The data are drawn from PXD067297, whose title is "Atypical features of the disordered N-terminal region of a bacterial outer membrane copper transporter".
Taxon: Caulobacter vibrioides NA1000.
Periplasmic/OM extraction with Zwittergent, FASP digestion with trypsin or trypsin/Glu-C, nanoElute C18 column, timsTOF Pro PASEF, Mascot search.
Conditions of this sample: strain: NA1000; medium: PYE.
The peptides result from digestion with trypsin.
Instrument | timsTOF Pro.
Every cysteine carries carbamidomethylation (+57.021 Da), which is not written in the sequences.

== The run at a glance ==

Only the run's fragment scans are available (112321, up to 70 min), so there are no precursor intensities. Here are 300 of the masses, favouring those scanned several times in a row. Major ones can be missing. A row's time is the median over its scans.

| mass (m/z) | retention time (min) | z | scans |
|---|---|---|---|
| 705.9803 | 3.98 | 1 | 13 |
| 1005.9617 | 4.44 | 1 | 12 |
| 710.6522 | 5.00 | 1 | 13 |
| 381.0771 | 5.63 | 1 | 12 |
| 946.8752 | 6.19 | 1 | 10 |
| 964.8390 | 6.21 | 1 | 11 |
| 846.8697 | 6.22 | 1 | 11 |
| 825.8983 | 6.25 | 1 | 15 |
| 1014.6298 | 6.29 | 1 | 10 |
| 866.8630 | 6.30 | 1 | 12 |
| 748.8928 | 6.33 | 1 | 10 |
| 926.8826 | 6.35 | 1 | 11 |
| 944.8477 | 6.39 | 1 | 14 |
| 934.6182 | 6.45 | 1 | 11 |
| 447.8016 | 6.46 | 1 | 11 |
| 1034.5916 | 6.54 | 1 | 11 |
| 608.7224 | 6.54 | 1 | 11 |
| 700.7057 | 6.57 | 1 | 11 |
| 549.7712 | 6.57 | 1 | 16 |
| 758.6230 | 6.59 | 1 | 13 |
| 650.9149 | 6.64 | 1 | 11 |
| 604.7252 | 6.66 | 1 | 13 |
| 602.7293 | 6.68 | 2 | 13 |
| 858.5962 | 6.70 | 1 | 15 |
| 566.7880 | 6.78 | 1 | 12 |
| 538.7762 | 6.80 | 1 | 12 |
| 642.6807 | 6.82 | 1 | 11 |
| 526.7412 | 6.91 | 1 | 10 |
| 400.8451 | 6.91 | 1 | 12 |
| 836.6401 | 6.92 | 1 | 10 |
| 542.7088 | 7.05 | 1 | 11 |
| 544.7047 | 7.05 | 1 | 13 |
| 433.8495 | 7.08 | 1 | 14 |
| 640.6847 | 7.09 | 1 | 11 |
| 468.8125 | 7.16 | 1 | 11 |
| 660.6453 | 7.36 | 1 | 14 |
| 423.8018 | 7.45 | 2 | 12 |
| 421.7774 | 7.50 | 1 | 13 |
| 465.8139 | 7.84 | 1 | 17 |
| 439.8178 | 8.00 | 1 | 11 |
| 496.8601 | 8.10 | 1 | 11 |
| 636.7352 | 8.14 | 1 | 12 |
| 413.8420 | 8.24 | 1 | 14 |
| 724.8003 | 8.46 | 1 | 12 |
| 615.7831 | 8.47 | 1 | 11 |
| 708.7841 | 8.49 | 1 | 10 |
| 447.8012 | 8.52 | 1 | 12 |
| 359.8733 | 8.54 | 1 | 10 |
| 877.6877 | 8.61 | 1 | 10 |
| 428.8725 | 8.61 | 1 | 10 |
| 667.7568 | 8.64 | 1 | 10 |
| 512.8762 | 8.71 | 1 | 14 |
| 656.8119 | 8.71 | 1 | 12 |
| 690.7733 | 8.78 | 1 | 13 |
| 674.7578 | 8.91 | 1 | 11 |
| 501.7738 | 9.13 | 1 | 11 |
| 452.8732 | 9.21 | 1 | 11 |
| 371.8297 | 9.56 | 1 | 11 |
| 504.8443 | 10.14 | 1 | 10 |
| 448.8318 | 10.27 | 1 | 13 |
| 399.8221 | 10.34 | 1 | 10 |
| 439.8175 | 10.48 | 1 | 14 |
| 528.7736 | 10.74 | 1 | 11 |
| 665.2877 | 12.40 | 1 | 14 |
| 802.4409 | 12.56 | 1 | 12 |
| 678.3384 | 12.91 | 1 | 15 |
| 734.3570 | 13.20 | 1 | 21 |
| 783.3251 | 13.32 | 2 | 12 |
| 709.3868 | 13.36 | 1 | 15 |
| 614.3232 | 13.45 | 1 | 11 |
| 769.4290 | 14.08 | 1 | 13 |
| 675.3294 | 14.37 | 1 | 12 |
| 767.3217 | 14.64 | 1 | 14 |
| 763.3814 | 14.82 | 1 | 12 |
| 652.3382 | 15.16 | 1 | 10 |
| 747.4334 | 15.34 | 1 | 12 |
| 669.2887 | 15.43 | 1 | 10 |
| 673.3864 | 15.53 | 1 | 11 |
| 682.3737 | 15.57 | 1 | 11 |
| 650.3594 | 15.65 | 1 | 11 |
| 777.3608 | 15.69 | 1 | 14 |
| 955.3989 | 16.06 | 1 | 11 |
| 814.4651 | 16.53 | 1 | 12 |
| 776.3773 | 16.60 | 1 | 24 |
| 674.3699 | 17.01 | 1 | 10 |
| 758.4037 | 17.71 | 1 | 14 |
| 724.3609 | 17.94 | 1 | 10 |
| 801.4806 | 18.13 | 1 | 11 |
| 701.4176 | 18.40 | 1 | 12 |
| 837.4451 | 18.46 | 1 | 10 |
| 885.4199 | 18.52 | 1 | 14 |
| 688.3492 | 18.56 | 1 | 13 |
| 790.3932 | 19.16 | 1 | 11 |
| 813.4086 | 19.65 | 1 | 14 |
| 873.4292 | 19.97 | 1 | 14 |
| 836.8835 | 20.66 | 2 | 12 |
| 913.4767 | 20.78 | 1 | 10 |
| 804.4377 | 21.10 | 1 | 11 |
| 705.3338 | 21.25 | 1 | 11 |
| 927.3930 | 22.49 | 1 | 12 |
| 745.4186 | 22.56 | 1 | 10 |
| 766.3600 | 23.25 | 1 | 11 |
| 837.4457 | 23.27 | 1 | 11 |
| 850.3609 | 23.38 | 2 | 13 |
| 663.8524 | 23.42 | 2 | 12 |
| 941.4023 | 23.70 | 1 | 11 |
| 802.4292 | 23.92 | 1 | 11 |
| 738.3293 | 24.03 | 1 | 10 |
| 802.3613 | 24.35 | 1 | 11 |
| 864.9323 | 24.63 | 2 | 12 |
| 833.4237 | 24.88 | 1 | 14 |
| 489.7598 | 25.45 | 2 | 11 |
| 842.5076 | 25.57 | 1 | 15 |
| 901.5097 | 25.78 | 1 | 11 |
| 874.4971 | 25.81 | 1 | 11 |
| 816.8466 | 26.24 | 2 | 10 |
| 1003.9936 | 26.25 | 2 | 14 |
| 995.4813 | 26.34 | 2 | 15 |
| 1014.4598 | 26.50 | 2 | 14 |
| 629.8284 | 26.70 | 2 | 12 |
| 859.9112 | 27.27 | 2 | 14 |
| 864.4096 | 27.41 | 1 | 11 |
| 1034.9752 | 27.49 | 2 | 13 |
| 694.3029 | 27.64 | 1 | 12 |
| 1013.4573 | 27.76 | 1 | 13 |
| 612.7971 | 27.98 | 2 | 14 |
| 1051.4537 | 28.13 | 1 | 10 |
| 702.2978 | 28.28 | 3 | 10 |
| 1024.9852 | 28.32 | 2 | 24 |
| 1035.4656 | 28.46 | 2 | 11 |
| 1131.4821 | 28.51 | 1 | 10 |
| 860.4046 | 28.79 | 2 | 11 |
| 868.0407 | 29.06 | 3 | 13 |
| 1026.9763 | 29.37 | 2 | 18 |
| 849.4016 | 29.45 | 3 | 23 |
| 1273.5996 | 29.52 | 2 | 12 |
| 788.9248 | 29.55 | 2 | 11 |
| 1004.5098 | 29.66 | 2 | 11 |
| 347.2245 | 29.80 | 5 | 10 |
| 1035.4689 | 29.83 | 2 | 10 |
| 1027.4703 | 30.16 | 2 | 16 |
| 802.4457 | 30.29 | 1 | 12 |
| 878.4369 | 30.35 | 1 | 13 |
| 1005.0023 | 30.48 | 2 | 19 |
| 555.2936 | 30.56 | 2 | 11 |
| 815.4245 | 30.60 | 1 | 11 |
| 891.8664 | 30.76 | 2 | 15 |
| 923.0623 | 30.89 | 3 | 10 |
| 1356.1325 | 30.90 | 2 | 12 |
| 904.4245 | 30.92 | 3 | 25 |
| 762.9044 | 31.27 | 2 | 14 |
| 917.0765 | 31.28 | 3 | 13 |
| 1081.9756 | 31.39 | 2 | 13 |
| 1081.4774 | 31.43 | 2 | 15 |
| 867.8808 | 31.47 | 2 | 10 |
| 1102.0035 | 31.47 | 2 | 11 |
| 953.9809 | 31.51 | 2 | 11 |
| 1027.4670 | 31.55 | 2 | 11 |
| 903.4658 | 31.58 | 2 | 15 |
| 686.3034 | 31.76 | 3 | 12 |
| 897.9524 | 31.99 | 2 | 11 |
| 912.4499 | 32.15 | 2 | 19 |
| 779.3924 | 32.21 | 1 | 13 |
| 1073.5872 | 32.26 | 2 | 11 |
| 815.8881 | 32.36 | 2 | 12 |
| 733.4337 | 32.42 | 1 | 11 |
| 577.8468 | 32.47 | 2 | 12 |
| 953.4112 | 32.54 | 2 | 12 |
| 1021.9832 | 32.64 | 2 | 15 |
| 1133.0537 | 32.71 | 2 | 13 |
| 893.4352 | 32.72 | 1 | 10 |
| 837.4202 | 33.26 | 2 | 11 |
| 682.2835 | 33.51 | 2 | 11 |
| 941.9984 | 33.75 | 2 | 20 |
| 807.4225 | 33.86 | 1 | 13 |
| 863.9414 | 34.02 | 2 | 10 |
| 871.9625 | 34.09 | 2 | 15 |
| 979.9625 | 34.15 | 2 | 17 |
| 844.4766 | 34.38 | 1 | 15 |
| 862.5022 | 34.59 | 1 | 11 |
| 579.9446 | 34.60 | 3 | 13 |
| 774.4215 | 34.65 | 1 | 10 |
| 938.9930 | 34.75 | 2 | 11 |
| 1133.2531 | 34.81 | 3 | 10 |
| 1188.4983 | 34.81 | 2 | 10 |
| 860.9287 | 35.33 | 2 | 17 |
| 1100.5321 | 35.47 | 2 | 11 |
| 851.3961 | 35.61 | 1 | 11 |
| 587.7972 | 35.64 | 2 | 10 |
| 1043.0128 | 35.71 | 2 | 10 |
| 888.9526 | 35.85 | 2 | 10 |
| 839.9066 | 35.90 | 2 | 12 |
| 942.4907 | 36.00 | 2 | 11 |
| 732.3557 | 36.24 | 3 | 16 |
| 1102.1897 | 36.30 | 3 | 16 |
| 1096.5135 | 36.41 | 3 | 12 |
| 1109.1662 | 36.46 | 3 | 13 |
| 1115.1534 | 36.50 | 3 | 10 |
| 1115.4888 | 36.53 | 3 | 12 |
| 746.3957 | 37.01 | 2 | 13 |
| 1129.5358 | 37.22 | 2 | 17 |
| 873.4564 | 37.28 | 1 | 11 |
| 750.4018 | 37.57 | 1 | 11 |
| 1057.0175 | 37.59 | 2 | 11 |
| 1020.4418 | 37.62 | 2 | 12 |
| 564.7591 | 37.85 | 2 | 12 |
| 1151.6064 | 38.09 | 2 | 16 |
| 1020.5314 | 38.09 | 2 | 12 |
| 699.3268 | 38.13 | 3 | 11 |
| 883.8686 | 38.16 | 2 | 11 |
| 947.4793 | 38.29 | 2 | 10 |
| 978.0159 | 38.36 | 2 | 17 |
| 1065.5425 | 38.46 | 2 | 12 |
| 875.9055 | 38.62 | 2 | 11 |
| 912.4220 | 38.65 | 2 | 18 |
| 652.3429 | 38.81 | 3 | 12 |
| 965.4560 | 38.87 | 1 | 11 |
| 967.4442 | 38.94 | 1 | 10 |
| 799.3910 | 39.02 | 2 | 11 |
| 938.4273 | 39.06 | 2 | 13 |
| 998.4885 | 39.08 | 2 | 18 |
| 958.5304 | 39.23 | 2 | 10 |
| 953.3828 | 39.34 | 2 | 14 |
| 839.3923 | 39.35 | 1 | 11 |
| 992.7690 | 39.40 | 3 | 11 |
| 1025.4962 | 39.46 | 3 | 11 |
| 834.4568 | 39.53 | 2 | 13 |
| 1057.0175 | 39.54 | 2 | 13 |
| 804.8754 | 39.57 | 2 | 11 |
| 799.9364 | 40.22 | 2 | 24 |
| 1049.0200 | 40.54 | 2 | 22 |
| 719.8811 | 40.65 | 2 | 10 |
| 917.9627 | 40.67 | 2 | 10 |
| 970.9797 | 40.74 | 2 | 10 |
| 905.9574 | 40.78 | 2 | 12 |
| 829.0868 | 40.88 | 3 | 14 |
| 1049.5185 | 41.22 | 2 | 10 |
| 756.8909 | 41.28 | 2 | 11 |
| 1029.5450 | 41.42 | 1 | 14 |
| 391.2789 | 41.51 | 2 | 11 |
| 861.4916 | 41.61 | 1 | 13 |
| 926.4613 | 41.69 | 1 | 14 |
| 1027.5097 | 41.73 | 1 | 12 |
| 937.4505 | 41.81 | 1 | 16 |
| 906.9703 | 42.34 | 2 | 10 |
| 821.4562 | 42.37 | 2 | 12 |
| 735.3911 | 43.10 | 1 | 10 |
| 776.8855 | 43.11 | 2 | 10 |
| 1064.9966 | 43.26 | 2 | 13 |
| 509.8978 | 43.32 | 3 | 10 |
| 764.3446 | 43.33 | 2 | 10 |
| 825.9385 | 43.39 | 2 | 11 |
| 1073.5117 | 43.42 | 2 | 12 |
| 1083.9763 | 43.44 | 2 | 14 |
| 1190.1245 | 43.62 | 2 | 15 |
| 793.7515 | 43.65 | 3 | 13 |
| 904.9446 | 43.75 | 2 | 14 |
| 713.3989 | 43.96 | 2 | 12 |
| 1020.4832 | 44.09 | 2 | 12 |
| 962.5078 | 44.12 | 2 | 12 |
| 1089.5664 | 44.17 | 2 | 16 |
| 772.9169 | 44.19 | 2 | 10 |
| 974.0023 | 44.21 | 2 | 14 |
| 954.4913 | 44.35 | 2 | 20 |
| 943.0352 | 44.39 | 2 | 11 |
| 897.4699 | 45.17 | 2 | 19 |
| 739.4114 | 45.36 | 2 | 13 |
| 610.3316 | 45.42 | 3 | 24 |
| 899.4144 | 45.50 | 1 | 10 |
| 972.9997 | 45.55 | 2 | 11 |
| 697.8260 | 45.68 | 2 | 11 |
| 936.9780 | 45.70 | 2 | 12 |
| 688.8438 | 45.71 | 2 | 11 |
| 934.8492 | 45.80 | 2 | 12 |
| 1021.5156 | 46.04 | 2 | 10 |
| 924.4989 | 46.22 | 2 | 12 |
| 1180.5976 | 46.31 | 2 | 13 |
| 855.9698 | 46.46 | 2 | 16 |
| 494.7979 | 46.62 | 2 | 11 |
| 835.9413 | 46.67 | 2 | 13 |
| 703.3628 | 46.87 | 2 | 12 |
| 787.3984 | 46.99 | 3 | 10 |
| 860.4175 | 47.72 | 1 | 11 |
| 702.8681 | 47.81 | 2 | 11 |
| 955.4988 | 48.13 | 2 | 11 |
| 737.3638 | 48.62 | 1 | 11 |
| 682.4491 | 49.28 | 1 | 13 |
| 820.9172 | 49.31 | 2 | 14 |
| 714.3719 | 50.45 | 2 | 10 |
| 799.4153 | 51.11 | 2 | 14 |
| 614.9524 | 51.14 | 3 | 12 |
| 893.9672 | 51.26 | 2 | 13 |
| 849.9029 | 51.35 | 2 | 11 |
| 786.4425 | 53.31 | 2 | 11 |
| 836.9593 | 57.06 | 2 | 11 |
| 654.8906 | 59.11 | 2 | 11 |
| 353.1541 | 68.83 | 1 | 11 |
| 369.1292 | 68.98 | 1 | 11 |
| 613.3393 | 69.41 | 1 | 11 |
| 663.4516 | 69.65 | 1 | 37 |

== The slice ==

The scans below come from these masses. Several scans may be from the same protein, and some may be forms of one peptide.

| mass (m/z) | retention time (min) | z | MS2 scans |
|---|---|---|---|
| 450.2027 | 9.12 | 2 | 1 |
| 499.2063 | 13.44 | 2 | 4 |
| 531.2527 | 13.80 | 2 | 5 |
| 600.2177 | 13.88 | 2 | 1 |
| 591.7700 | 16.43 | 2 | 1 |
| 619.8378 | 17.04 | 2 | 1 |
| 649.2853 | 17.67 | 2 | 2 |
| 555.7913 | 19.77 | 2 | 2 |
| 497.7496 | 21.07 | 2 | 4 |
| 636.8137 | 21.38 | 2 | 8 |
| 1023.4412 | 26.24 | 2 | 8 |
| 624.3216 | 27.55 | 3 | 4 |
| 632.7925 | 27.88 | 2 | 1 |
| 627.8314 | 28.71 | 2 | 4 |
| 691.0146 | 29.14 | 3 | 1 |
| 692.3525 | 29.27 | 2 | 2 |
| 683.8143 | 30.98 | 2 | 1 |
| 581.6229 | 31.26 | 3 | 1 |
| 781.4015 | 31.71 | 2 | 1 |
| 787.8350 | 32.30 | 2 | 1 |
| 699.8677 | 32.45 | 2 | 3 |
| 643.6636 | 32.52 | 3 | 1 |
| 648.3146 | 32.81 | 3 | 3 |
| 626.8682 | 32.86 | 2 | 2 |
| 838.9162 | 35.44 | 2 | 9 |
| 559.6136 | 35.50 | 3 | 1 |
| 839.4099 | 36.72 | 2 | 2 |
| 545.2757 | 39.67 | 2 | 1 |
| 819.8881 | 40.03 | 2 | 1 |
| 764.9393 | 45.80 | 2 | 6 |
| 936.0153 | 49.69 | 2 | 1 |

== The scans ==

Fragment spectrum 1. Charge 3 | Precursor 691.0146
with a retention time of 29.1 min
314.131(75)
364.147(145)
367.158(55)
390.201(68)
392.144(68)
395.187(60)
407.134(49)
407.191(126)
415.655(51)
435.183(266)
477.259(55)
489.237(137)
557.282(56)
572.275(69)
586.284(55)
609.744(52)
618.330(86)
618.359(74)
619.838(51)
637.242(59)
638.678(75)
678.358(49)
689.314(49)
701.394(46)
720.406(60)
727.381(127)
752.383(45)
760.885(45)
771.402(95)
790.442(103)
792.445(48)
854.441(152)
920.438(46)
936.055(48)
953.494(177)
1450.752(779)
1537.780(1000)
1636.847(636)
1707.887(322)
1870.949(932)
Proposed peptide: AEYAVSPDTAIYATATGNKK
Confidence: high, 90%
Protein: Beta-barrel porin type 2 (CCNA_00162, A0A0H3C3X1)
Peak assignments: {"314.131": "int(PDT)", "364.147": "b3", "407.191": "a4", "435.183": "b4", "477.259": "y9^2", "618.359": "y6", "619.838": "y12^2", "701.394": "y7-H2O", "760.885": "y15-NH3^2", "790.442": "y8", "854.441": "y17^2", "953.494": "y9", "1450.752": "y14", "1537.780": "y15", "1636.847": "y16", "1707.887": "y17", "1870.949": "y18"}

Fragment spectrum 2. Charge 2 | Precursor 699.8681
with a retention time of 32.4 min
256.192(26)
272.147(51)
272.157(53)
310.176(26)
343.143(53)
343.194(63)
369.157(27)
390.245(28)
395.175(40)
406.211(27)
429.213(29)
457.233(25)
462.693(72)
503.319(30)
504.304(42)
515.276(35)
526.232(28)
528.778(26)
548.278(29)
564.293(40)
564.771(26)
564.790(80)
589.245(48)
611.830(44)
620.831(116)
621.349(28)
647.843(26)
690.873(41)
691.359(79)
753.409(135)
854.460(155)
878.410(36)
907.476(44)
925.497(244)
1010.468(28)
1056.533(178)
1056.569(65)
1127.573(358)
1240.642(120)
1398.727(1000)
Proposed peptide: SAIAMATSYLKDK
Confidence: very high, 99%
Protein: Malate dehydrogenase (mdh, B8GVT2)
Peak assignments: {"272.157": "b3", "343.194": "b4", "503.319": "y4", "528.778": "y9^2", "564.293": "y10^2", "611.830": "y11-H2O^2", "620.831": "y11^2", "647.843": "y12-NH3^2", "690.873": "precursor-H2O^2", "691.359": "precursor-NH3^2", "753.409": "y6", "854.460": "y7", "878.410": "b9-H2O", "907.476": "y8-H2O", "925.497": "y8", "1056.533": "y9", "1127.573": "y10", "1240.642": "y11", "1398.727": "precursor"}

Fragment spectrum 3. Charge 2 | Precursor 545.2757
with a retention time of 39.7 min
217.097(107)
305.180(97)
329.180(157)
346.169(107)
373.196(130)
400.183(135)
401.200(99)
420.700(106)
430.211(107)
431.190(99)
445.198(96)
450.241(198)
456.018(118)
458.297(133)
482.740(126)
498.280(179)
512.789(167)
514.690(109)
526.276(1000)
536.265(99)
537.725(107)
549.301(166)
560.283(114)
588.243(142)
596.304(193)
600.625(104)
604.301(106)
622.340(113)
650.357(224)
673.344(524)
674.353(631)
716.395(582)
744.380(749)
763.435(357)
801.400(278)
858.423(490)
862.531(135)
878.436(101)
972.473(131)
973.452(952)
Proposed peptide: HALGFFAGGNV
Confidence: very high, 99%
Protein: Beta-barrel porin type 2 (CCNA_00162, A0A0H3C3X1)
Peak assignments: {"346.169": "y4", "400.183": "y5-NH3", "401.200": "b8^2", "498.280": "a5", "526.276": "b5", "536.265": "precursor-H2O^2", "673.344": "b6", "744.380": "b7", "801.400": "b8", "858.423": "b9", "972.473": "b10"}

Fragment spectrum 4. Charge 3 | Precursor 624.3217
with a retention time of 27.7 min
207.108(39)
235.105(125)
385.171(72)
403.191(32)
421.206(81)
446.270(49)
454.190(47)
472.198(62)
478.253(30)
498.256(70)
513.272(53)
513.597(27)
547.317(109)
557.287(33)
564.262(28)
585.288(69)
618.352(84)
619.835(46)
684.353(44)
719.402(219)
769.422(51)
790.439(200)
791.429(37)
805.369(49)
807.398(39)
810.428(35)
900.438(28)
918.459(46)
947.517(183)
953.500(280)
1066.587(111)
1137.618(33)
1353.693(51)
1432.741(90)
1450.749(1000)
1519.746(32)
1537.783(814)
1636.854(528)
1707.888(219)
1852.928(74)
Compared with scan 1, this peptide measures about 200.08 Da lighter. Recurring here: scan 1's y6, y8, y9, y12^2, y14, y15, y16 and y17. Moved by the same mass: scan 1's b4 to 235.105 (b2 here).
Proposed peptide: YAVSPDTAIYATATGNKK
Confidence: very high, 99%
Protein: Beta-barrel porin type 2 (CCNA_00162, A0A0H3C3X1)
Peak assignments: {"235.105": "b2", "385.171": "int(PDTA)", "403.191": "b4-H2O", "421.206": "b4", "446.270": "y4", "498.256": "int(PDTAI)", "547.317": "y5", "618.352": "y6", "619.835": "y12^2", "719.402": "y7", "790.439": "y8", "805.369": "b8", "900.438": "b9-H2O", "918.459": "b9", "953.500": "y9", "1066.587": "y10", "1137.618": "y11", "1353.693": "y13", "1432.741": "y14-H2O", "1450.749": "y14", "1537.783": "y15", "1636.854": "y16", "1707.888": "y17"}

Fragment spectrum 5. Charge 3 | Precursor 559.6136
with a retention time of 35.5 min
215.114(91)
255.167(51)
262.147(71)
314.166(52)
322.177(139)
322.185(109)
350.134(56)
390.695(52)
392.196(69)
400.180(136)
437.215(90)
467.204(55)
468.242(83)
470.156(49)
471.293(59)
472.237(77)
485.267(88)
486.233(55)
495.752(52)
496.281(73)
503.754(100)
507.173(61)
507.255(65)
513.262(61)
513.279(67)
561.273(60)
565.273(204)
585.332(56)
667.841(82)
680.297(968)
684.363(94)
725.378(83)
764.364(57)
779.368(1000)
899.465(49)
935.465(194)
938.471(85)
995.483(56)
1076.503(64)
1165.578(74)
Proposed peptide: DVANIAGTGVVDQDFR
Confidence: very high, 99%
Protein: Beta-barrel porin type 2 (CCNA_00162, A0A0H3C3X1)
Peak assignments: {"322.185": "y2", "400.180": "b4", "437.215": "y3", "468.242": "y8^2", "513.262": "b5", "565.273": "y4", "680.297": "y5", "779.368": "y6", "935.465": "y8", "1076.503": "y10-NH3"}

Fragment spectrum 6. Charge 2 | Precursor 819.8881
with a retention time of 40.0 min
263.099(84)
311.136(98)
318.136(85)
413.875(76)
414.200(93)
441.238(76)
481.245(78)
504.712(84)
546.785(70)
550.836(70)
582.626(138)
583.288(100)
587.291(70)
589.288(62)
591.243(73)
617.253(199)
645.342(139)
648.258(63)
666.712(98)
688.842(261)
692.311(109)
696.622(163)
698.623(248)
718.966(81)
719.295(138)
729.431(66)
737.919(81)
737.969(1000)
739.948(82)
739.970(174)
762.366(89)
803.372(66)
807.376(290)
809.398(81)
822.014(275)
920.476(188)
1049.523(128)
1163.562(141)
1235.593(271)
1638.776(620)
Proposed peptide: DFAAADGALGYFQHR
Confidence: very high, 99%
Protein: Formamidopyrimidine-DNA glycosylase (mutM, B8GVY4)
Peak assignments: {"263.099": "b2", "587.291": "y4", "591.243": "b6", "648.258": "b7", "688.842": "y13^2", "719.295": "b8", "762.366": "y14^2", "807.376": "y6", "920.476": "y7", "1163.562": "y10"}

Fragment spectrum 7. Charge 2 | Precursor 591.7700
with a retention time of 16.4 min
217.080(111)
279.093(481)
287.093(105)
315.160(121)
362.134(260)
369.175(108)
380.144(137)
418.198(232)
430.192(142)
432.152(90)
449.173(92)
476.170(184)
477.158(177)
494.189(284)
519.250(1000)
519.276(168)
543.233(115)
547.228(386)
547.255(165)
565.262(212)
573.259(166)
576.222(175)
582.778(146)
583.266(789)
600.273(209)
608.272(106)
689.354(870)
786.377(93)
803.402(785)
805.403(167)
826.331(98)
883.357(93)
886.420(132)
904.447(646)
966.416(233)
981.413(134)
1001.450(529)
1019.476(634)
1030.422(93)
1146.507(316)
Proposed peptide: YDTNVATQDR
Confidence: very high, 99%
Protein: Beta-barrel porin type 2 (CCNA_00162, A0A0H3C3X1)
Peak assignments: {"217.080": "int(DT)", "279.093": "b2", "362.134": "b3-H2O", "380.144": "b3", "418.198": "y3", "430.192": "int(DTNV)", "476.170": "b4-H2O", "477.158": "b4-NH3", "494.189": "b4", "519.250": "y4", "573.259": "y5-NH3", "576.222": "b5-NH3", "582.778": "precursor-H2O^2", "583.266": "precursor-NH3^2", "689.354": "y6", "786.377": "y7-NH3", "803.402": "y7", "904.447": "y8", "1001.450": "y9-H2O", "1019.476": "y9"}

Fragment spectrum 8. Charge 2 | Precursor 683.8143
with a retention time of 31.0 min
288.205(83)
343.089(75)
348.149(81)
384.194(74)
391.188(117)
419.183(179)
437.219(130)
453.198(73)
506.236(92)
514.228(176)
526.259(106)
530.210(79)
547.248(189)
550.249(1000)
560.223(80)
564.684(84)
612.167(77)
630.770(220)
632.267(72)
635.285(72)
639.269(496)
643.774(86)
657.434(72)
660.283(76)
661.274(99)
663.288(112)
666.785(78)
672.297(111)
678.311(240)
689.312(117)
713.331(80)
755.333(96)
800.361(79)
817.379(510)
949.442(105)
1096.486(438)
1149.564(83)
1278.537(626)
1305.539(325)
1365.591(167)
Proposed peptide: GNVPSAYQPSFAE
Confidence: high, 90%
Protein: Chemotaxis motA protein (motA, A0A0H3C5K4)
Peak assignments: {"348.149": "y3-H2O", "437.219": "b5-H2O", "453.198": "y4", "526.259": "b6", "547.248": "int(PSAYQ)", "550.249": "y5", "661.274": "y6-NH3", "672.297": "b7-NH3", "678.311": "y6", "689.312": "b7", "800.361": "b8-NH3", "817.379": "b8", "1096.486": "y10"}

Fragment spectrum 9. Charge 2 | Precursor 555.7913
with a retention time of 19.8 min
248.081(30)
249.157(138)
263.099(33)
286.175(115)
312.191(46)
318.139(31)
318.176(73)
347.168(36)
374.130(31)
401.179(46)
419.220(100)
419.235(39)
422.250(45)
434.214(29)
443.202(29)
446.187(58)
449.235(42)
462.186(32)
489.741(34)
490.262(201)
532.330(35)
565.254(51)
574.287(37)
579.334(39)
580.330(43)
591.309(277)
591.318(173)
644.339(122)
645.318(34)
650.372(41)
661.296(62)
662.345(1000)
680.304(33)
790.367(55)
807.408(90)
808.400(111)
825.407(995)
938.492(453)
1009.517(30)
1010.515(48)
Proposed peptide: TAIYATATGNK
Confidence: very high, 99%
Protein: Beta-barrel porin type 2 (CCNA_00162, A0A0H3C3X1)
Peak assignments: {"286.175": "b3", "318.176": "y3", "419.220": "y4", "449.235": "b4", "490.262": "y5", "574.287": "y6-NH3", "591.309": "y6", "644.339": "y7-H2O", "645.318": "y7-NH3", "662.345": "y7", "825.407": "y8", "938.492": "y9"}

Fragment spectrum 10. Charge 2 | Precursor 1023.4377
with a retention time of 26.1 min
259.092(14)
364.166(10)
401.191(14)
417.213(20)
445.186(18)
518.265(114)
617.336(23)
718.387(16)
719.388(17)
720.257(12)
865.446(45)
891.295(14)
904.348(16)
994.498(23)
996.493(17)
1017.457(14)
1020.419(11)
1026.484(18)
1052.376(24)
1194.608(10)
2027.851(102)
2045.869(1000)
Proposed peptide: YADNGSEDAEEFTVTANGR
Confidence: high, 90%
Protein: Beta-barrel porin type 2 (CCNA_00162, A0A0H3C3X1)
Peak assignments: {"417.213": "y4", "518.265": "y5", "617.336": "y6", "718.387": "y7", "720.257": "b7-NH3", "865.446": "y8", "994.498": "y9", "1052.376": "b10", "2045.869": "precursor"}

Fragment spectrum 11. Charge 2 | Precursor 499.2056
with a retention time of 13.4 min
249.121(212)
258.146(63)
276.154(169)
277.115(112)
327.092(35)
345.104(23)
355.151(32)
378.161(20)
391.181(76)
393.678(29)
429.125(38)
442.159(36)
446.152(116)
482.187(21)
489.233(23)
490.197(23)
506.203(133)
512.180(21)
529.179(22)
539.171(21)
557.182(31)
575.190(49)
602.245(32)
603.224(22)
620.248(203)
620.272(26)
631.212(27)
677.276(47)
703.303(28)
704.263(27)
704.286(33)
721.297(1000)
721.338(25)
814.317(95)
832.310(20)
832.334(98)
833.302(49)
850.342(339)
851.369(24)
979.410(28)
Proposed peptide: FETNDDEK
Confidence: very high, 99%
Protein: Malate dehydrogenase (mdh, B8GVT2)
Peak assignments: {"249.121": "a2", "258.146": "y2-H2O", "276.154": "y2", "277.115": "b2", "345.104": "int(NDD)", "378.161": "b3", "391.181": "y3", "446.152": "int(TNDD)", "490.197": "precursor-H2O^2", "506.203": "y4", "602.245": "y5-H2O", "603.224": "y5-NH3", "620.248": "y5", "704.263": "b6-H2O", "721.297": "y6", "832.334": "y7-H2O", "833.302": "b7-H2O", "850.342": "y7"}

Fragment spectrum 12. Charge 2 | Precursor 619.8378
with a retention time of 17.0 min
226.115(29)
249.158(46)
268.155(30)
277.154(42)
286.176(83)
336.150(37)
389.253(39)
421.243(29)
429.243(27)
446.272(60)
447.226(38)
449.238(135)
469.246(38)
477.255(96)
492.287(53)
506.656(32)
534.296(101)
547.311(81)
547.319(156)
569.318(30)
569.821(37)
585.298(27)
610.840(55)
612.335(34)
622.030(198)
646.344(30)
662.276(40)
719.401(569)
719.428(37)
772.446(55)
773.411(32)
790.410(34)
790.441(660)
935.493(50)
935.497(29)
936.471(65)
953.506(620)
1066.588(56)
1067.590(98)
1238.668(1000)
Against scan 9, the neutral mass is about 128.09 Da heavier. The peaks in common include scan 9's b3 and b4. Shifted by that mass: that scan's y3 to 446.272 (y4 here), y4 to 547.319 (y5 here), y6 to 719.401 (y7 here), y7 to 790.441 (y8 here), y8 to 953.506 (y9 here).
Proposed peptide: TAIYATATGNKK
Confidence: very high, 99%
Protein: Beta-barrel porin type 2 (CCNA_00162, A0A0H3C3X1)
Peak assignments: {"249.158": "int(IY-CO)", "277.154": "int(IY)", "286.176": "b3", "389.253": "y3", "421.243": "a4", "429.243": "y4-NH3", "446.272": "y4", "449.238": "b4", "477.255": "y9^2", "547.319": "y5", "569.318": "y11^2", "569.821": "y11^2 13C", "610.840": "precursor-H2O^2", "719.401": "y7", "773.411": "y8-NH3", "790.441": "y8", "935.493": "y9-H2O", "936.471": "y9-NH3", "953.506": "y9", "1066.588": "y10", "1238.668": "precursor"}

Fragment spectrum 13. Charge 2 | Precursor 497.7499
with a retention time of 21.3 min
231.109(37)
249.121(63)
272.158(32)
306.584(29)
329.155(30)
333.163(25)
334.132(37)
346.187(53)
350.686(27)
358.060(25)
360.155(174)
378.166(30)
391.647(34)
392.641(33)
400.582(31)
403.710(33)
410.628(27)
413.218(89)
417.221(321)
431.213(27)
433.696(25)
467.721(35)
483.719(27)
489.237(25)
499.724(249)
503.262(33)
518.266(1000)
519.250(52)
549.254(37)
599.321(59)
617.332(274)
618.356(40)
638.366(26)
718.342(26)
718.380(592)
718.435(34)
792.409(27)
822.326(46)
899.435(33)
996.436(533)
Relative to scan 10, the neutral mass is about 1051.38 Da lighter. Recurring here: that scan's y4, y5, y6 and y7.
Proposed peptide: EFTVTANGR
Confidence: very high, 99%
Protein: Beta-barrel porin type 2 (CCNA_00162, A0A0H3C3X1)
Peak assignments: {"249.121": "a2", "272.158": "int(VTA)", "329.155": "y3-NH3", "346.187": "y3", "350.686": "y7-H2O^2", "360.155": "b3-H2O", "378.166": "b3", "417.221": "y4", "489.237": "precursor-NH3^2", "518.266": "y5", "599.321": "y6-H2O", "617.332": "y6", "718.380": "y7"}

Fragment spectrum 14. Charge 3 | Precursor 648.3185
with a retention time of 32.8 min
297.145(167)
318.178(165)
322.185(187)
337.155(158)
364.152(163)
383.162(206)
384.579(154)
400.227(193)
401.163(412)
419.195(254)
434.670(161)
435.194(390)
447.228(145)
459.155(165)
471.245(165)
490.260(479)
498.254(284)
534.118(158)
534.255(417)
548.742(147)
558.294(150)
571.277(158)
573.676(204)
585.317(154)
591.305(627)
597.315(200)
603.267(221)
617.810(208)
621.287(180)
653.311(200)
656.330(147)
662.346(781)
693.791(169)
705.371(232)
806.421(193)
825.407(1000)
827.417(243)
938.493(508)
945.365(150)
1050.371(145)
Compared with scan 1, the neutral mass is about 128.09 Da lighter. The peaks in common include that scan's b3 and b4. Shifted by that mass: that scan's y6 to 490.260 (y5 here), y8 to 662.346 (y7 here), y9 to 825.407 (y8 here).
Proposed peptide: AEYAVSPDTAIYATATGNK
Confidence: very high, 99%
Protein: Beta-barrel porin type 2 (CCNA_00162, A0A0H3C3X1)
Peak assignments: {"318.178": "y3", "364.152": "b3", "401.163": "int(SPDT)", "435.194": "b4", "490.260": "y5", "498.254": "int(PDTAI)", "534.255": "b5", "591.305": "y6", "603.267": "b6-H2O", "621.287": "b6", "653.311": "y13-NH3^2", "662.346": "y7", "825.407": "y8", "938.493": "y9"}

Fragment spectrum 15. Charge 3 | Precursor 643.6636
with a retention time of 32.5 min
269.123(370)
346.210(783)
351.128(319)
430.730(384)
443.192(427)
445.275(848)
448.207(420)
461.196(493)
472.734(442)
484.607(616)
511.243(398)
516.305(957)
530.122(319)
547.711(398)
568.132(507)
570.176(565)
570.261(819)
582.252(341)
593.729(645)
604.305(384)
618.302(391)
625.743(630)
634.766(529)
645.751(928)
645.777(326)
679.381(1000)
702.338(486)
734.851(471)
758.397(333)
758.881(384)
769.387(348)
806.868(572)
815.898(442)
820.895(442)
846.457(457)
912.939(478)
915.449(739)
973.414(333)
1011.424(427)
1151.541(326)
Proposed peptide: VTVDLEHNDNIYAVAAGK
Confidence: high, 90%
Protein: Beta-barrel porin type 2 (CCNA_00162, A0A0H3C3X1)
Peak assignments: {"346.210": "y4", "445.275": "y5", "516.305": "y6", "679.381": "y7", "806.868": "y15-NH3^2", "915.449": "y17^2"}

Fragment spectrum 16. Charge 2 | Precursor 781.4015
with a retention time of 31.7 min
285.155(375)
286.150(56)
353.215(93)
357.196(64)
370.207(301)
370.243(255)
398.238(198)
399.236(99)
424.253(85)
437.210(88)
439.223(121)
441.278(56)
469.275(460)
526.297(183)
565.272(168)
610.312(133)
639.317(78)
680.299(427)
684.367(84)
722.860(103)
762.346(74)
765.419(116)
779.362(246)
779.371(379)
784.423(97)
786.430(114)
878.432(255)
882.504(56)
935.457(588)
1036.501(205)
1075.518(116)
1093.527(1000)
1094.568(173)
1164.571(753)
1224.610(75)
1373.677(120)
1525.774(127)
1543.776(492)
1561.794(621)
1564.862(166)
Relative to scan 5, the neutral mass is about 115.03 Da lighter. Recurring here: that scan's y3, y4, y5, y6 and y8. Shifted by that mass: that scan's b4 to 285.155 (b3 here), b5 to 398.238 (b4 here).
Proposed peptide: VANIAGTGVVDQDFR
Confidence: very high, 99%
Protein: Beta-barrel porin type 2 (CCNA_00162, A0A0H3C3X1)
Peak assignments: {"285.155": "b3", "370.207": "int(ANIA)", "370.243": "a4", "398.238": "b4", "437.210": "y3", "441.278": "a5", "469.275": "b5", "526.297": "b6", "565.272": "y4", "610.312": "b7-NH3", "680.299": "y5", "684.367": "b8", "722.860": "y14-H2O^2", "762.346": "y6-NH3", "765.419": "b9-H2O", "779.371": "y6", "878.432": "y7", "882.504": "b10", "935.457": "y8", "1036.501": "y9", "1075.518": "y10-H2O", "1093.527": "y10", "1164.571": "y11", "1373.677": "y13-H2O", "1561.794": "precursor"}

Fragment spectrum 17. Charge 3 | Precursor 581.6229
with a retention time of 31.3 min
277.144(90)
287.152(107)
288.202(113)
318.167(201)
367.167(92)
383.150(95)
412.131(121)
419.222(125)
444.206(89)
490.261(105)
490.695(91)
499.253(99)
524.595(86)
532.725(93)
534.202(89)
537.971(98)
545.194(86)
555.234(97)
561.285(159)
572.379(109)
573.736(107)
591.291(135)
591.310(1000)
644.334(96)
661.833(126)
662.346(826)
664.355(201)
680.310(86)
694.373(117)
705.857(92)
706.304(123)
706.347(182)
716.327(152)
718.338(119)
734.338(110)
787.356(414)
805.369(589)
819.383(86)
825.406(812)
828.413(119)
Against scan 4, the neutral mass is about 128.10 Da lighter. The peaks in common include that scan's b8. Shifted by that mass: scan 4's y5 to 419.222 (y4 here), y6 to 490.261 (y5 here), y7 to 591.310 (y6 here), y8 to 662.346 (y7 here), y9 to 825.406 (y8 here).
Proposed peptide: YAVSPDTAIYATATGNK
Confidence: very high, 99%
Protein: Beta-barrel porin type 2 (CCNA_00162, A0A0H3C3X1)
Peak assignments: {"287.152": "y6-H2O^2", "419.222": "y4", "490.261": "y5", "591.310": "y6", "644.334": "y7-H2O", "661.833": "y13^2", "662.346": "y7", "716.327": "b7-H2O", "734.338": "b7", "787.356": "b8-H2O", "805.369": "b8", "825.406": "y8"}

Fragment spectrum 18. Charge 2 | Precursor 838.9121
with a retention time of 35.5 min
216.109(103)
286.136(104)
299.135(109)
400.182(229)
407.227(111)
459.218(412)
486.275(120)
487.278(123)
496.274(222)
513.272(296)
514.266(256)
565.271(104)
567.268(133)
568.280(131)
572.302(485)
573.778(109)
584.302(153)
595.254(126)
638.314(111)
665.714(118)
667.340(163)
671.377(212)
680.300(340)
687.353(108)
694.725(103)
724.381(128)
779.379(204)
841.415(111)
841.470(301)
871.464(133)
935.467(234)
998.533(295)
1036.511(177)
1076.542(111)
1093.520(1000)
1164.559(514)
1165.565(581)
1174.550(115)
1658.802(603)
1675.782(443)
Same neutral mass as scan 5, in a different charge state and at about the same time. Shared peaks include scan 5's b4, b5, y4, y5, y6 and y8.
Proposed peptide: DVANIAGTGVVDQDFR
Confidence: very high, 99%
Protein: Beta-barrel porin type 2 (CCNA_00162, A0A0H3C3X1)
Peak assignments: {"286.136": "b3", "400.182": "b4", "513.272": "b5", "565.271": "y4", "567.268": "b6-NH3", "573.778": "y11-H2O^2", "584.302": "b6", "680.300": "y5", "687.353": "y13-H2O^2", "779.379": "y6", "935.467": "y8", "1036.511": "y9", "1093.520": "y10", "1164.559": "y11", "1165.565": "y11 13C"}

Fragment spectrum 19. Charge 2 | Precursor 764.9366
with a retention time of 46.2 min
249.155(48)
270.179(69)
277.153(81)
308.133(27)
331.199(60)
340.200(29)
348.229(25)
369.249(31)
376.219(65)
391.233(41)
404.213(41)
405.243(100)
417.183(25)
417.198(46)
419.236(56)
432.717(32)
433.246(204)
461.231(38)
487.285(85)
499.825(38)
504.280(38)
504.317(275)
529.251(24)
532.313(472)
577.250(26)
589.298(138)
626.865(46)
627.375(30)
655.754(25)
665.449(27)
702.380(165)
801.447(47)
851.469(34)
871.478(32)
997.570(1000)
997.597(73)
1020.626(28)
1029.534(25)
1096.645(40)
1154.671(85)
Proposed peptide: LYVGVPVVIGAGGAEK
Confidence: very high, 99%
Protein: Malate dehydrogenase (mdh, B8GVT2)
Peak assignments: {"249.155": "a2", "270.179": "int(VIG)", "277.153": "b2", "348.229": "a3", "369.249": "int(VVIG)", "376.219": "b3", "404.213": "y4", "433.246": "b4", "461.231": "y5", "504.317": "a5", "532.313": "b5", "589.298": "y7", "626.865": "y14^2", "702.380": "y8", "801.447": "y9", "997.570": "y11", "997.597": "b10", "1096.645": "y12"}

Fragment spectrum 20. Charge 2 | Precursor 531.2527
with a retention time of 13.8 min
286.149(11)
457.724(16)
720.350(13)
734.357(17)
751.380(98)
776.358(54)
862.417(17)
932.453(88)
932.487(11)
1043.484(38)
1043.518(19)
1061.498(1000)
Proposed peptide: ERPRPDYE
Confidence: very high, 99%
Protein: Beta-barrel porin type 2 (CCNA_00162, A0A0H3C3X1)
Peak assignments: {"286.149": "b2", "457.724": "b7^2", "734.357": "b6-NH3", "751.380": "b6", "776.358": "y6", "932.453": "y7", "1061.498": "precursor"}

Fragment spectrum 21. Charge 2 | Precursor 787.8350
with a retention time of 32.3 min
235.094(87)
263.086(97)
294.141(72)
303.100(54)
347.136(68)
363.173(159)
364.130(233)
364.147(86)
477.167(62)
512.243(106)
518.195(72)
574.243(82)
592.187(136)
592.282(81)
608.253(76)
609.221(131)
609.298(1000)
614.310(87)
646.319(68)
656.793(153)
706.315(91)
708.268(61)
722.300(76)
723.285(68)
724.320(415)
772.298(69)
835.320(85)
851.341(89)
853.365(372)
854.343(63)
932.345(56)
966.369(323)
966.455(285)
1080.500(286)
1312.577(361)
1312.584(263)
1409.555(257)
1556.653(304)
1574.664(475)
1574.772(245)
Proposed peptide: MMTMNLEDPHQVE
Confidence: very high, 99%
Protein: Chemotaxis motA protein (motA, A0A0H3C5K4)
Peak assignments: {"235.094": "a2", "263.086": "b2", "347.136": "int(TMN)", "363.173": "int(PHQ)", "364.130": "b3", "477.167": "b4-H2O", "512.243": "y4", "592.187": "b5-NH3", "609.221": "b5", "609.298": "y5", "656.793": "y11^2", "706.315": "y6-H2O", "722.300": "b6", "724.320": "y6", "851.341": "b7", "853.365": "y7", "966.369": "b8", "966.455": "y8", "1080.500": "y9", "1312.584": "y11", "1574.664": "precursor"}

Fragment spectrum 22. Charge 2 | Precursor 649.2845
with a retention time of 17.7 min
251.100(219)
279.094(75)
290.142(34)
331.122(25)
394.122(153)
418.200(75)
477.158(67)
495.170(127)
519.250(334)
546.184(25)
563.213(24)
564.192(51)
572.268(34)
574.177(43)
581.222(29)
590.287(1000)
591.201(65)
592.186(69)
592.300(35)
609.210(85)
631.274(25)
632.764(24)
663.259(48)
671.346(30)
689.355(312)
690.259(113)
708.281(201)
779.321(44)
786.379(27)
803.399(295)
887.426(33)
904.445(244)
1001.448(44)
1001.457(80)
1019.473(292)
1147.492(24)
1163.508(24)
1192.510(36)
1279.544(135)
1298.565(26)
Against scan 7, this peptide measures about 115.03 Da heavier. Recurring here: scan 7's y3, y4, y6, y7, y8 and y9. Shifted by that mass: that scan's b2 to 394.122 (b3 here), b3 to 495.170 (b4 here), b4 to 609.210 (b5 here).
Proposed peptide: DYDTNVATQDR
Confidence: very high, 99%
Protein: Beta-barrel porin type 2 (CCNA_00162, A0A0H3C3X1)
Peak assignments: {"251.100": "a2", "279.094": "b2", "290.142": "y2", "331.122": "int(DTN)", "394.122": "b3", "418.200": "y3", "477.158": "b4-H2O", "495.170": "b4", "519.250": "y4", "572.268": "y5-H2O", "581.222": "a5", "590.287": "y5", "591.201": "b5-H2O", "592.186": "b5-NH3", "609.210": "b5", "671.346": "y6-H2O", "689.355": "y6", "708.281": "b6", "779.321": "b7", "786.379": "y7-NH3", "803.399": "y7", "887.426": "y8-NH3", "904.445": "y8", "1001.457": "y9-H2O", "1019.473": "y9"}

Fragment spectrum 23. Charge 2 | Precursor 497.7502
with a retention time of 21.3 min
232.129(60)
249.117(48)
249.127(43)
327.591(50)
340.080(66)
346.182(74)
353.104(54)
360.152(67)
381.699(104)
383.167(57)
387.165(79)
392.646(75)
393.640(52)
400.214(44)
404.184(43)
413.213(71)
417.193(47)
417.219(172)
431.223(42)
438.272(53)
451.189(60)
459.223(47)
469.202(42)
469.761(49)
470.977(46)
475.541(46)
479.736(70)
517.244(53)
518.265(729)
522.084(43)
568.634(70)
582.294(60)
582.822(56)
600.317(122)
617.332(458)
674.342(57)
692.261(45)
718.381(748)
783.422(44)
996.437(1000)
The same precursor as scan 13 and at about the same time. The peaks in common include that scan's y3, y4, y5, y6 and y7.
Proposed peptide: EFTVTANGR
Confidence: very high, 99%
Protein: Beta-barrel porin type 2 (CCNA_00162, A0A0H3C3X1)
Peak assignments: {"346.182": "y3", "360.152": "b3-H2O", "417.219": "y4", "459.223": "b4-H2O", "518.265": "y5", "617.332": "y6", "718.381": "y7"}

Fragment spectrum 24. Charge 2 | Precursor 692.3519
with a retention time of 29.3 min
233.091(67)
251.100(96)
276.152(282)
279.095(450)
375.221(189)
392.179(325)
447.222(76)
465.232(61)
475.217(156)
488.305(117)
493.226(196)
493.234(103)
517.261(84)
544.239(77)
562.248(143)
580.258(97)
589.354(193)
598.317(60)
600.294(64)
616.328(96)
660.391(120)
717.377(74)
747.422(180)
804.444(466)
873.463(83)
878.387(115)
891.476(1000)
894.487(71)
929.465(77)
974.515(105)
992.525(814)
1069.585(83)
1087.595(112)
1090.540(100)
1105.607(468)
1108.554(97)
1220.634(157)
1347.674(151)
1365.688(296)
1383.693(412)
Proposed peptide: YDLTSGSATLVKE
Confidence: very high, 99%
Protein: Beta-barrel porin type 2 (CCNA_00162, A0A0H3C3X1)
Peak assignments: {"251.100": "a2", "276.152": "y2", "279.095": "b2", "375.221": "y3", "392.179": "b3", "465.232": "a4", "475.217": "b4-H2O", "488.305": "y4", "493.226": "b4", "562.248": "b5-H2O", "580.258": "b5", "589.354": "y5", "660.391": "y6", "747.422": "y7", "804.444": "y8", "873.463": "y9-H2O", "878.387": "b9-H2O", "891.476": "y9", "974.515": "y10-H2O", "992.525": "y10", "1087.595": "y11-H2O", "1090.540": "b11-H2O", "1105.607": "y11", "1108.554": "b11", "1220.634": "y12", "1383.693": "precursor"}

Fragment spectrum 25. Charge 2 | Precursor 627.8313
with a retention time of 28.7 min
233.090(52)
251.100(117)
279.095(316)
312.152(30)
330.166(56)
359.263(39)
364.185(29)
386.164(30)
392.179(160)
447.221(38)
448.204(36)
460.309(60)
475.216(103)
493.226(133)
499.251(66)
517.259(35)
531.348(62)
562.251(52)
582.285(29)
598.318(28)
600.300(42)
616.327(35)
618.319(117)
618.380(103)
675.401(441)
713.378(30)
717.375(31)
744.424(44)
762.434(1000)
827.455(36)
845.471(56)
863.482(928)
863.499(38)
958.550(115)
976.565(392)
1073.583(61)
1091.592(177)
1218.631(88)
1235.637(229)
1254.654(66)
Against scan 24, this peptide measures about 129.04 Da lighter. Recurring here: scan 24's b2, b3 and b4. Shifted by that mass: scan 24's y4 to 359.263 (y3 here), y5 to 460.309 (y4 here), y6 to 531.348 (y5 here), y7 to 618.380 (y6 here), y8 to 675.401 (y7 here).
Proposed peptide: YDLTSGSATLVK
Confidence: very high, 99%
Protein: Beta-barrel porin type 2 (CCNA_00162, A0A0H3C3X1)
Peak assignments: {"251.100": "a2", "279.095": "b2", "312.152": "int(DLT-H2O)", "330.166": "int(DLT)", "359.263": "y3", "364.185": "a3", "392.179": "b3", "460.309": "y4", "475.216": "b4-H2O", "493.226": "b4", "531.348": "y5", "562.251": "b5-H2O", "618.380": "y6", "675.401": "y7", "744.424": "y8-H2O", "762.434": "y8", "845.471": "y9-H2O", "863.482": "y9", "958.550": "y10-H2O", "976.565": "y10", "1073.583": "y11-H2O", "1091.592": "y11", "1254.654": "precursor"}

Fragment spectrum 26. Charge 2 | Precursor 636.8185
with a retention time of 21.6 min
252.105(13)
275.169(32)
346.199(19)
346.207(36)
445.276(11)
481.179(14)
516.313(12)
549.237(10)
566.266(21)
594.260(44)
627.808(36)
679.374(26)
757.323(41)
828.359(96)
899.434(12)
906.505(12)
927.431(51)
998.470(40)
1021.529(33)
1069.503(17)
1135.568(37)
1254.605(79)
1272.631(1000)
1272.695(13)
Compared with scan 15, the neutral mass is about 656.35 Da lighter. The peaks in common include that scan's y4, y5, y6 and y7.
Proposed peptide: HNDNIYAVAAGK
Confidence: very high, 99%
Protein: Beta-barrel porin type 2 (CCNA_00162, A0A0H3C3X1)
Peak assignments: {"252.105": "b2", "275.169": "y3", "346.207": "y4", "445.276": "y5", "481.179": "b4", "516.313": "y6", "566.266": "a5", "594.260": "b5", "627.808": "precursor-H2O^2", "679.374": "y7", "757.323": "b6", "828.359": "b7", "899.434": "a8", "906.505": "y9", "927.431": "b8", "998.470": "b9", "1021.529": "y10", "1069.503": "b10", "1135.568": "y11", "1272.631": "precursor"}

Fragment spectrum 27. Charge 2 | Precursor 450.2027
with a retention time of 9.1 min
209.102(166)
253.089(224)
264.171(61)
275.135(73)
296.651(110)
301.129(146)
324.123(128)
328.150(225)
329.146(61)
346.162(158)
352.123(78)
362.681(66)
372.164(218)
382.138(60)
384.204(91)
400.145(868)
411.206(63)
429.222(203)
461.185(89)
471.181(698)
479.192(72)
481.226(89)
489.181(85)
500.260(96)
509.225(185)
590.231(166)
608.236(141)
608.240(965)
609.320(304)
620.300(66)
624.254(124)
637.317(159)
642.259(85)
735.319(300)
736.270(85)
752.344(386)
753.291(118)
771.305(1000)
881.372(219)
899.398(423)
Proposed peptide: KYHAHDE
Confidence: very high, 99%
Protein: Small ribosomal subunit protein uS17 (rpsQ, B8H4E3)
Peak assignments: {"209.102": "int(HA)", "264.171": "a2", "275.135": "b2-NH3", "301.129": "int(YH)", "346.162": "int(HAH)", "372.164": "int(YHA)", "382.138": "y3-H2O", "400.145": "y3", "429.222": "b3", "461.185": "int(HAHD)", "471.181": "y4", "500.260": "b4", "509.225": "int(YHAH)", "590.231": "y5-H2O", "608.240": "y5", "609.320": "a5", "637.317": "b5", "735.319": "b6-NH3", "752.344": "b6", "753.291": "y6-H2O", "771.305": "y6", "899.398": "precursor"}

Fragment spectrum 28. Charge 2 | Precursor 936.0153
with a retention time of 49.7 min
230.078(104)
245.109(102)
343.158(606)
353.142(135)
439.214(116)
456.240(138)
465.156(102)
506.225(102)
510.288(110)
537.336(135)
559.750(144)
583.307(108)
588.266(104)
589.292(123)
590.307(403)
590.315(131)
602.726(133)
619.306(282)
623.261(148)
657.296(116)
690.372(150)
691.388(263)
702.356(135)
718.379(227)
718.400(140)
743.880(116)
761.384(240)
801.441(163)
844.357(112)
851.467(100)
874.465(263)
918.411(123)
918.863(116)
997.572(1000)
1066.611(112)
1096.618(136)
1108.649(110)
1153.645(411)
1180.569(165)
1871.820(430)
Compared with scan 19, this peptide measures about 342.16 Da heavier. The peaks in common include that scan's y7, y9 and y11. Moved by the same mass: scan 19's b2 to 619.306 (b5 here), b3 to 718.379 (b6 here), b5 to 874.465 (b8 here).
Proposed peptide: LNDLYVGVPVVIGAGGAEK
Confidence: high, 90%
Protein: Malate dehydrogenase (mdh, B8GVT2)
Peak assignments: {"230.078": "int(ND)", "343.158": "b3", "439.214": "b4-NH3", "456.240": "b4", "506.225": "int(NDLY)", "537.336": "int(PVVIGA)", "589.292": "y7", "619.306": "b5", "718.379": "b6", "801.441": "y9", "874.465": "b8", "997.572": "y11", "1096.618": "y12", "1153.645": "y13"}

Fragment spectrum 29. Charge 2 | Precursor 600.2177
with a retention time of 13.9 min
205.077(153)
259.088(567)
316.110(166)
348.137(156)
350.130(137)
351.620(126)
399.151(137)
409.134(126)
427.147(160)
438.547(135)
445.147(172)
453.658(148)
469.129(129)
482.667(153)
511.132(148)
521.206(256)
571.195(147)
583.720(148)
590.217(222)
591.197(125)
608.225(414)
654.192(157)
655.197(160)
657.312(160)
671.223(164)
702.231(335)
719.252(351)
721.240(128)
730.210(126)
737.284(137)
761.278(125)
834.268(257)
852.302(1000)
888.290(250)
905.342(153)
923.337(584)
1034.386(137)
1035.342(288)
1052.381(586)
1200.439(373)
Proposed peptide: YADNGSEDAEE
Confidence: very high, 99%
Protein: Beta-barrel porin type 2 (CCNA_00162, A0A0H3C3X1)
Peak assignments: {"259.088": "y2-H2O", "348.137": "y3", "350.130": "b3", "521.206": "b5", "590.217": "b6-H2O", "591.197": "b6-NH3", "608.225": "b6", "719.252": "b7-H2O", "737.284": "b7", "852.302": "b8", "905.342": "b9-H2O", "923.337": "b9", "1034.386": "b10-H2O", "1035.342": "b10-NH3", "1052.381": "b10"}

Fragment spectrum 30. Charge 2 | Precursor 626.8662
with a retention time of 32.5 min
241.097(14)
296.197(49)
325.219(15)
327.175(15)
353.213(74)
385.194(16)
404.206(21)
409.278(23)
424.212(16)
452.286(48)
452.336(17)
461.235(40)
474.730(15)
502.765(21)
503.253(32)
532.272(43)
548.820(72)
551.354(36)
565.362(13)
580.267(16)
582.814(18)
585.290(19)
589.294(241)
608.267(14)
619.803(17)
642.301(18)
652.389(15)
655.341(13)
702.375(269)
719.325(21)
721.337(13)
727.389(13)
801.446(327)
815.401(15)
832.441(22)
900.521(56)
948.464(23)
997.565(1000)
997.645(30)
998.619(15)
Against scan 19, this peptide measures about 276.14 Da lighter. Recurring here: that scan's y5, y7, y8, y9 and y11.
Proposed peptide: VGVPVVIGAGGAEK
Confidence: very high, 99%
Protein: Malate dehydrogenase (mdh, B8GVT2)
Peak assignments: {"296.197": "int(VPV)", "353.213": "b4", "409.278": "int(PVVI)", "452.286": "b5", "461.235": "y5", "532.272": "y6", "548.820": "y12^2", "551.354": "b6", "589.294": "y7", "702.375": "y8", "801.446": "y9", "900.521": "y10", "997.565": "y11"}

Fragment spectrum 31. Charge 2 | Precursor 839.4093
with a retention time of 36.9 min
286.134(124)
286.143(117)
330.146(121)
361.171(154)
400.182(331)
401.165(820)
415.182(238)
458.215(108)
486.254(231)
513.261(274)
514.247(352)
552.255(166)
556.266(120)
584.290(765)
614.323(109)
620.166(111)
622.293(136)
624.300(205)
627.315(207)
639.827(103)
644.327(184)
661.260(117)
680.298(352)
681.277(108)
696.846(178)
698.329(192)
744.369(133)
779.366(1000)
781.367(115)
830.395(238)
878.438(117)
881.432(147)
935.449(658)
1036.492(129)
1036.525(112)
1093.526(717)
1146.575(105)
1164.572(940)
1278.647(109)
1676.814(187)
Against scan 5, this peptide measures about 0.99 Da heavier. Shared peaks include scan 5's y5, y6 and y8. Shifted by that mass: scan 5's b4 to 401.165, b5 to 514.247.
Proposed peptide: DVAN[Deamidated]IAGTGVVDQDFR
Confidence: moderate, 80%
Lower-ranked matches: DVANIAGTGVVDQDFR with an M+1 precursor, very low, 5%
The 1 Da shift has two readings: isotope or deamidation.
Protein: Beta-barrel porin type 2 (CCNA_00162, A0A0H3C3X1)
Peak assignments, taking the likeliest candidate: {"286.143": "b3", "401.165": "b4", "486.254": "a5", "514.247": "b5", "624.300": "b7-H2O", "680.298": "y5", "696.846": "y13^2", "779.366": "y6", "830.395": "precursor-H2O^2", "878.438": "y7", "881.432": "b10-H2O", "935.449": "y8", "1036.492": "y9", "1093.526": "y10", "1146.575": "y11-H2O", "1164.572": "y11"}

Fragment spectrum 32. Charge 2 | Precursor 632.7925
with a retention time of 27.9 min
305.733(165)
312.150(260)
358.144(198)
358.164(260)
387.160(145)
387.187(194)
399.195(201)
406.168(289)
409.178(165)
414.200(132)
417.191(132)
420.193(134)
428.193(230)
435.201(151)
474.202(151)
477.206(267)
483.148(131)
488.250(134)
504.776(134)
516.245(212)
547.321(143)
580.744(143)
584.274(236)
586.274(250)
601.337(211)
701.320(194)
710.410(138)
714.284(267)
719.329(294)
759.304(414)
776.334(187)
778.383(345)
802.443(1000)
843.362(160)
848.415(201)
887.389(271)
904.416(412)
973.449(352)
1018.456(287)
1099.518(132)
Proposed peptide: EISGFNANANVE
Confidence: moderate, 75%
Protein: Beta-barrel porin type 2 (CCNA_00162, A0A0H3C3X1), if the peptide is right
Peak assignments: {"312.150": "b3-H2O", "387.187": "b4", "414.200": "y4-H2O", "516.245": "b5-H2O", "701.320": "b7-H2O", "719.329": "b7", "887.389": "b9-NH3", "904.416": "b9", "1018.456": "b10", "1099.518": "b11-H2O"}

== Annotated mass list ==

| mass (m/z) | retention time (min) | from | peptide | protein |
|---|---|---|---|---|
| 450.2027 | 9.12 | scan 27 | KYHAHDE | rpsQ |
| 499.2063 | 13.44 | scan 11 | FETNDDEK | mdh |
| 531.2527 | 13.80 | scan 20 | ERPRPDYE | Beta-barrel porin type 2 (A0A0H3C3X1) |
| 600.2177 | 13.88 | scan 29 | YADNGSEDAEE | Beta-barrel porin type 2 (A0A0H3C3X1) |
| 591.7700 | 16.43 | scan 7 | YDTNVATQDR | Beta-barrel porin type 2 (A0A0H3C3X1) |
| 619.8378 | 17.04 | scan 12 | TAIYATATGNKK | Beta-barrel porin type 2 (A0A0H3C3X1) |
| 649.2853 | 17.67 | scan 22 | DYDTNVATQDR | Beta-barrel porin type 2 (A0A0H3C3X1) |
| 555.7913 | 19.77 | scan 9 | TAIYATATGNK | Beta-barrel porin type 2 (A0A0H3C3X1) |
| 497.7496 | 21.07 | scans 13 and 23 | EFTVTANGR | Beta-barrel porin type 2 (A0A0H3C3X1) |
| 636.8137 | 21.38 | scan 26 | HNDNIYAVAAGK | Beta-barrel porin type 2 (A0A0H3C3X1) |
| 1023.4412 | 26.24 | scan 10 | YADNGSEDAEEFTVTANGR | Beta-barrel porin type 2 (A0A0H3C3X1) |
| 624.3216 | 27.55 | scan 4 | YAVSPDTAIYATATGNKK | Beta-barrel porin type 2 (A0A0H3C3X1) |
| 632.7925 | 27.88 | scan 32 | EISGFNANANVE (uncertain) | Beta-barrel porin type 2 (A0A0H3C3X1), if the peptide is right |
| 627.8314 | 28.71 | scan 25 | YDLTSGSATLVK | Beta-barrel porin type 2 (A0A0H3C3X1) |
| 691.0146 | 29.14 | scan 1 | AEYAVSPDTAIYATATGNKK | Beta-barrel porin type 2 (A0A0H3C3X1) |
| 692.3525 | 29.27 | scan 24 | YDLTSGSATLVKE | Beta-barrel porin type 2 (A0A0H3C3X1) |
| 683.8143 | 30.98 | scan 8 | GNVPSAYQPSFAE | motA |
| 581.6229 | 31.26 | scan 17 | YAVSPDTAIYATATGNK | Beta-barrel porin type 2 (A0A0H3C3X1) |
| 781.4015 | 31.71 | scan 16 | VANIAGTGVVDQDFR | Beta-barrel porin type 2 (A0A0H3C3X1) |
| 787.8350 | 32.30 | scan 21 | MMTMNLEDPHQVE | motA |
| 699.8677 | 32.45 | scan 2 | SAIAMATSYLKDK | mdh |
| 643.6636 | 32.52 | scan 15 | VTVDLEHNDNIYAVAAGK | Beta-barrel porin type 2 (A0A0H3C3X1) |
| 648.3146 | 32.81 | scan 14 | AEYAVSPDTAIYATATGNK | Beta-barrel porin type 2 (A0A0H3C3X1) |
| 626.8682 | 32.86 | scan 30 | VGVPVVIGAGGAEK | mdh |
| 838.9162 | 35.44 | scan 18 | DVANIAGTGVVDQDFR | Beta-barrel porin type 2 (A0A0H3C3X1) |
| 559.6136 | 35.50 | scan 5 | DVANIAGTGVVDQDFR | Beta-barrel porin type 2 (A0A0H3C3X1) |
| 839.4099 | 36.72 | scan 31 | DVAN[Deamidated]IAGTGVVDQDFR (uncertain) | Beta-barrel porin type 2 (A0A0H3C3X1) |
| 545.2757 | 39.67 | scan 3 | HALGFFAGGNV | Beta-barrel porin type 2 (A0A0H3C3X1) |
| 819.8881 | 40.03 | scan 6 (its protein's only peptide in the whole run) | DFAAADGALGYFQHR | mutM (rests on one peptide) |
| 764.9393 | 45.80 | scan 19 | LYVGVPVVIGAGGAEK | mdh |
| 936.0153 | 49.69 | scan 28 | LNDLYVGVPVVIGAGGAEK | mdh |

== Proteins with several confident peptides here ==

- Scans 1, 3, 4, 5, 7, 9, 10, 12, 13, 14, 15, 16, 17, 18, 20, 22, 23, 24, 25, 26, 29 and 31: 19 peptides of Beta-barrel porin type 2 (CCNA_00162, A0A0H3C3X1). These scans cover residues 40-47, 62-79, 100-110, 113-131, 168-180, 199-214 and 225-255 of its 422 residues. Scan 32 may belong here too.
- Scans 2, 11, 19, 28 and 30: 5 peptides of Malate dehydrogenase (mdh, B8GVT2). These scans cover residues 238-250, 266-284 and 288-295 of its 320 residues.
- Scans 8 and 21: 2 peptides of Chemotaxis motA protein (motA, A0A0H3C5K4). These scans cover residues 134-146 and 265-277 of its 288 residues.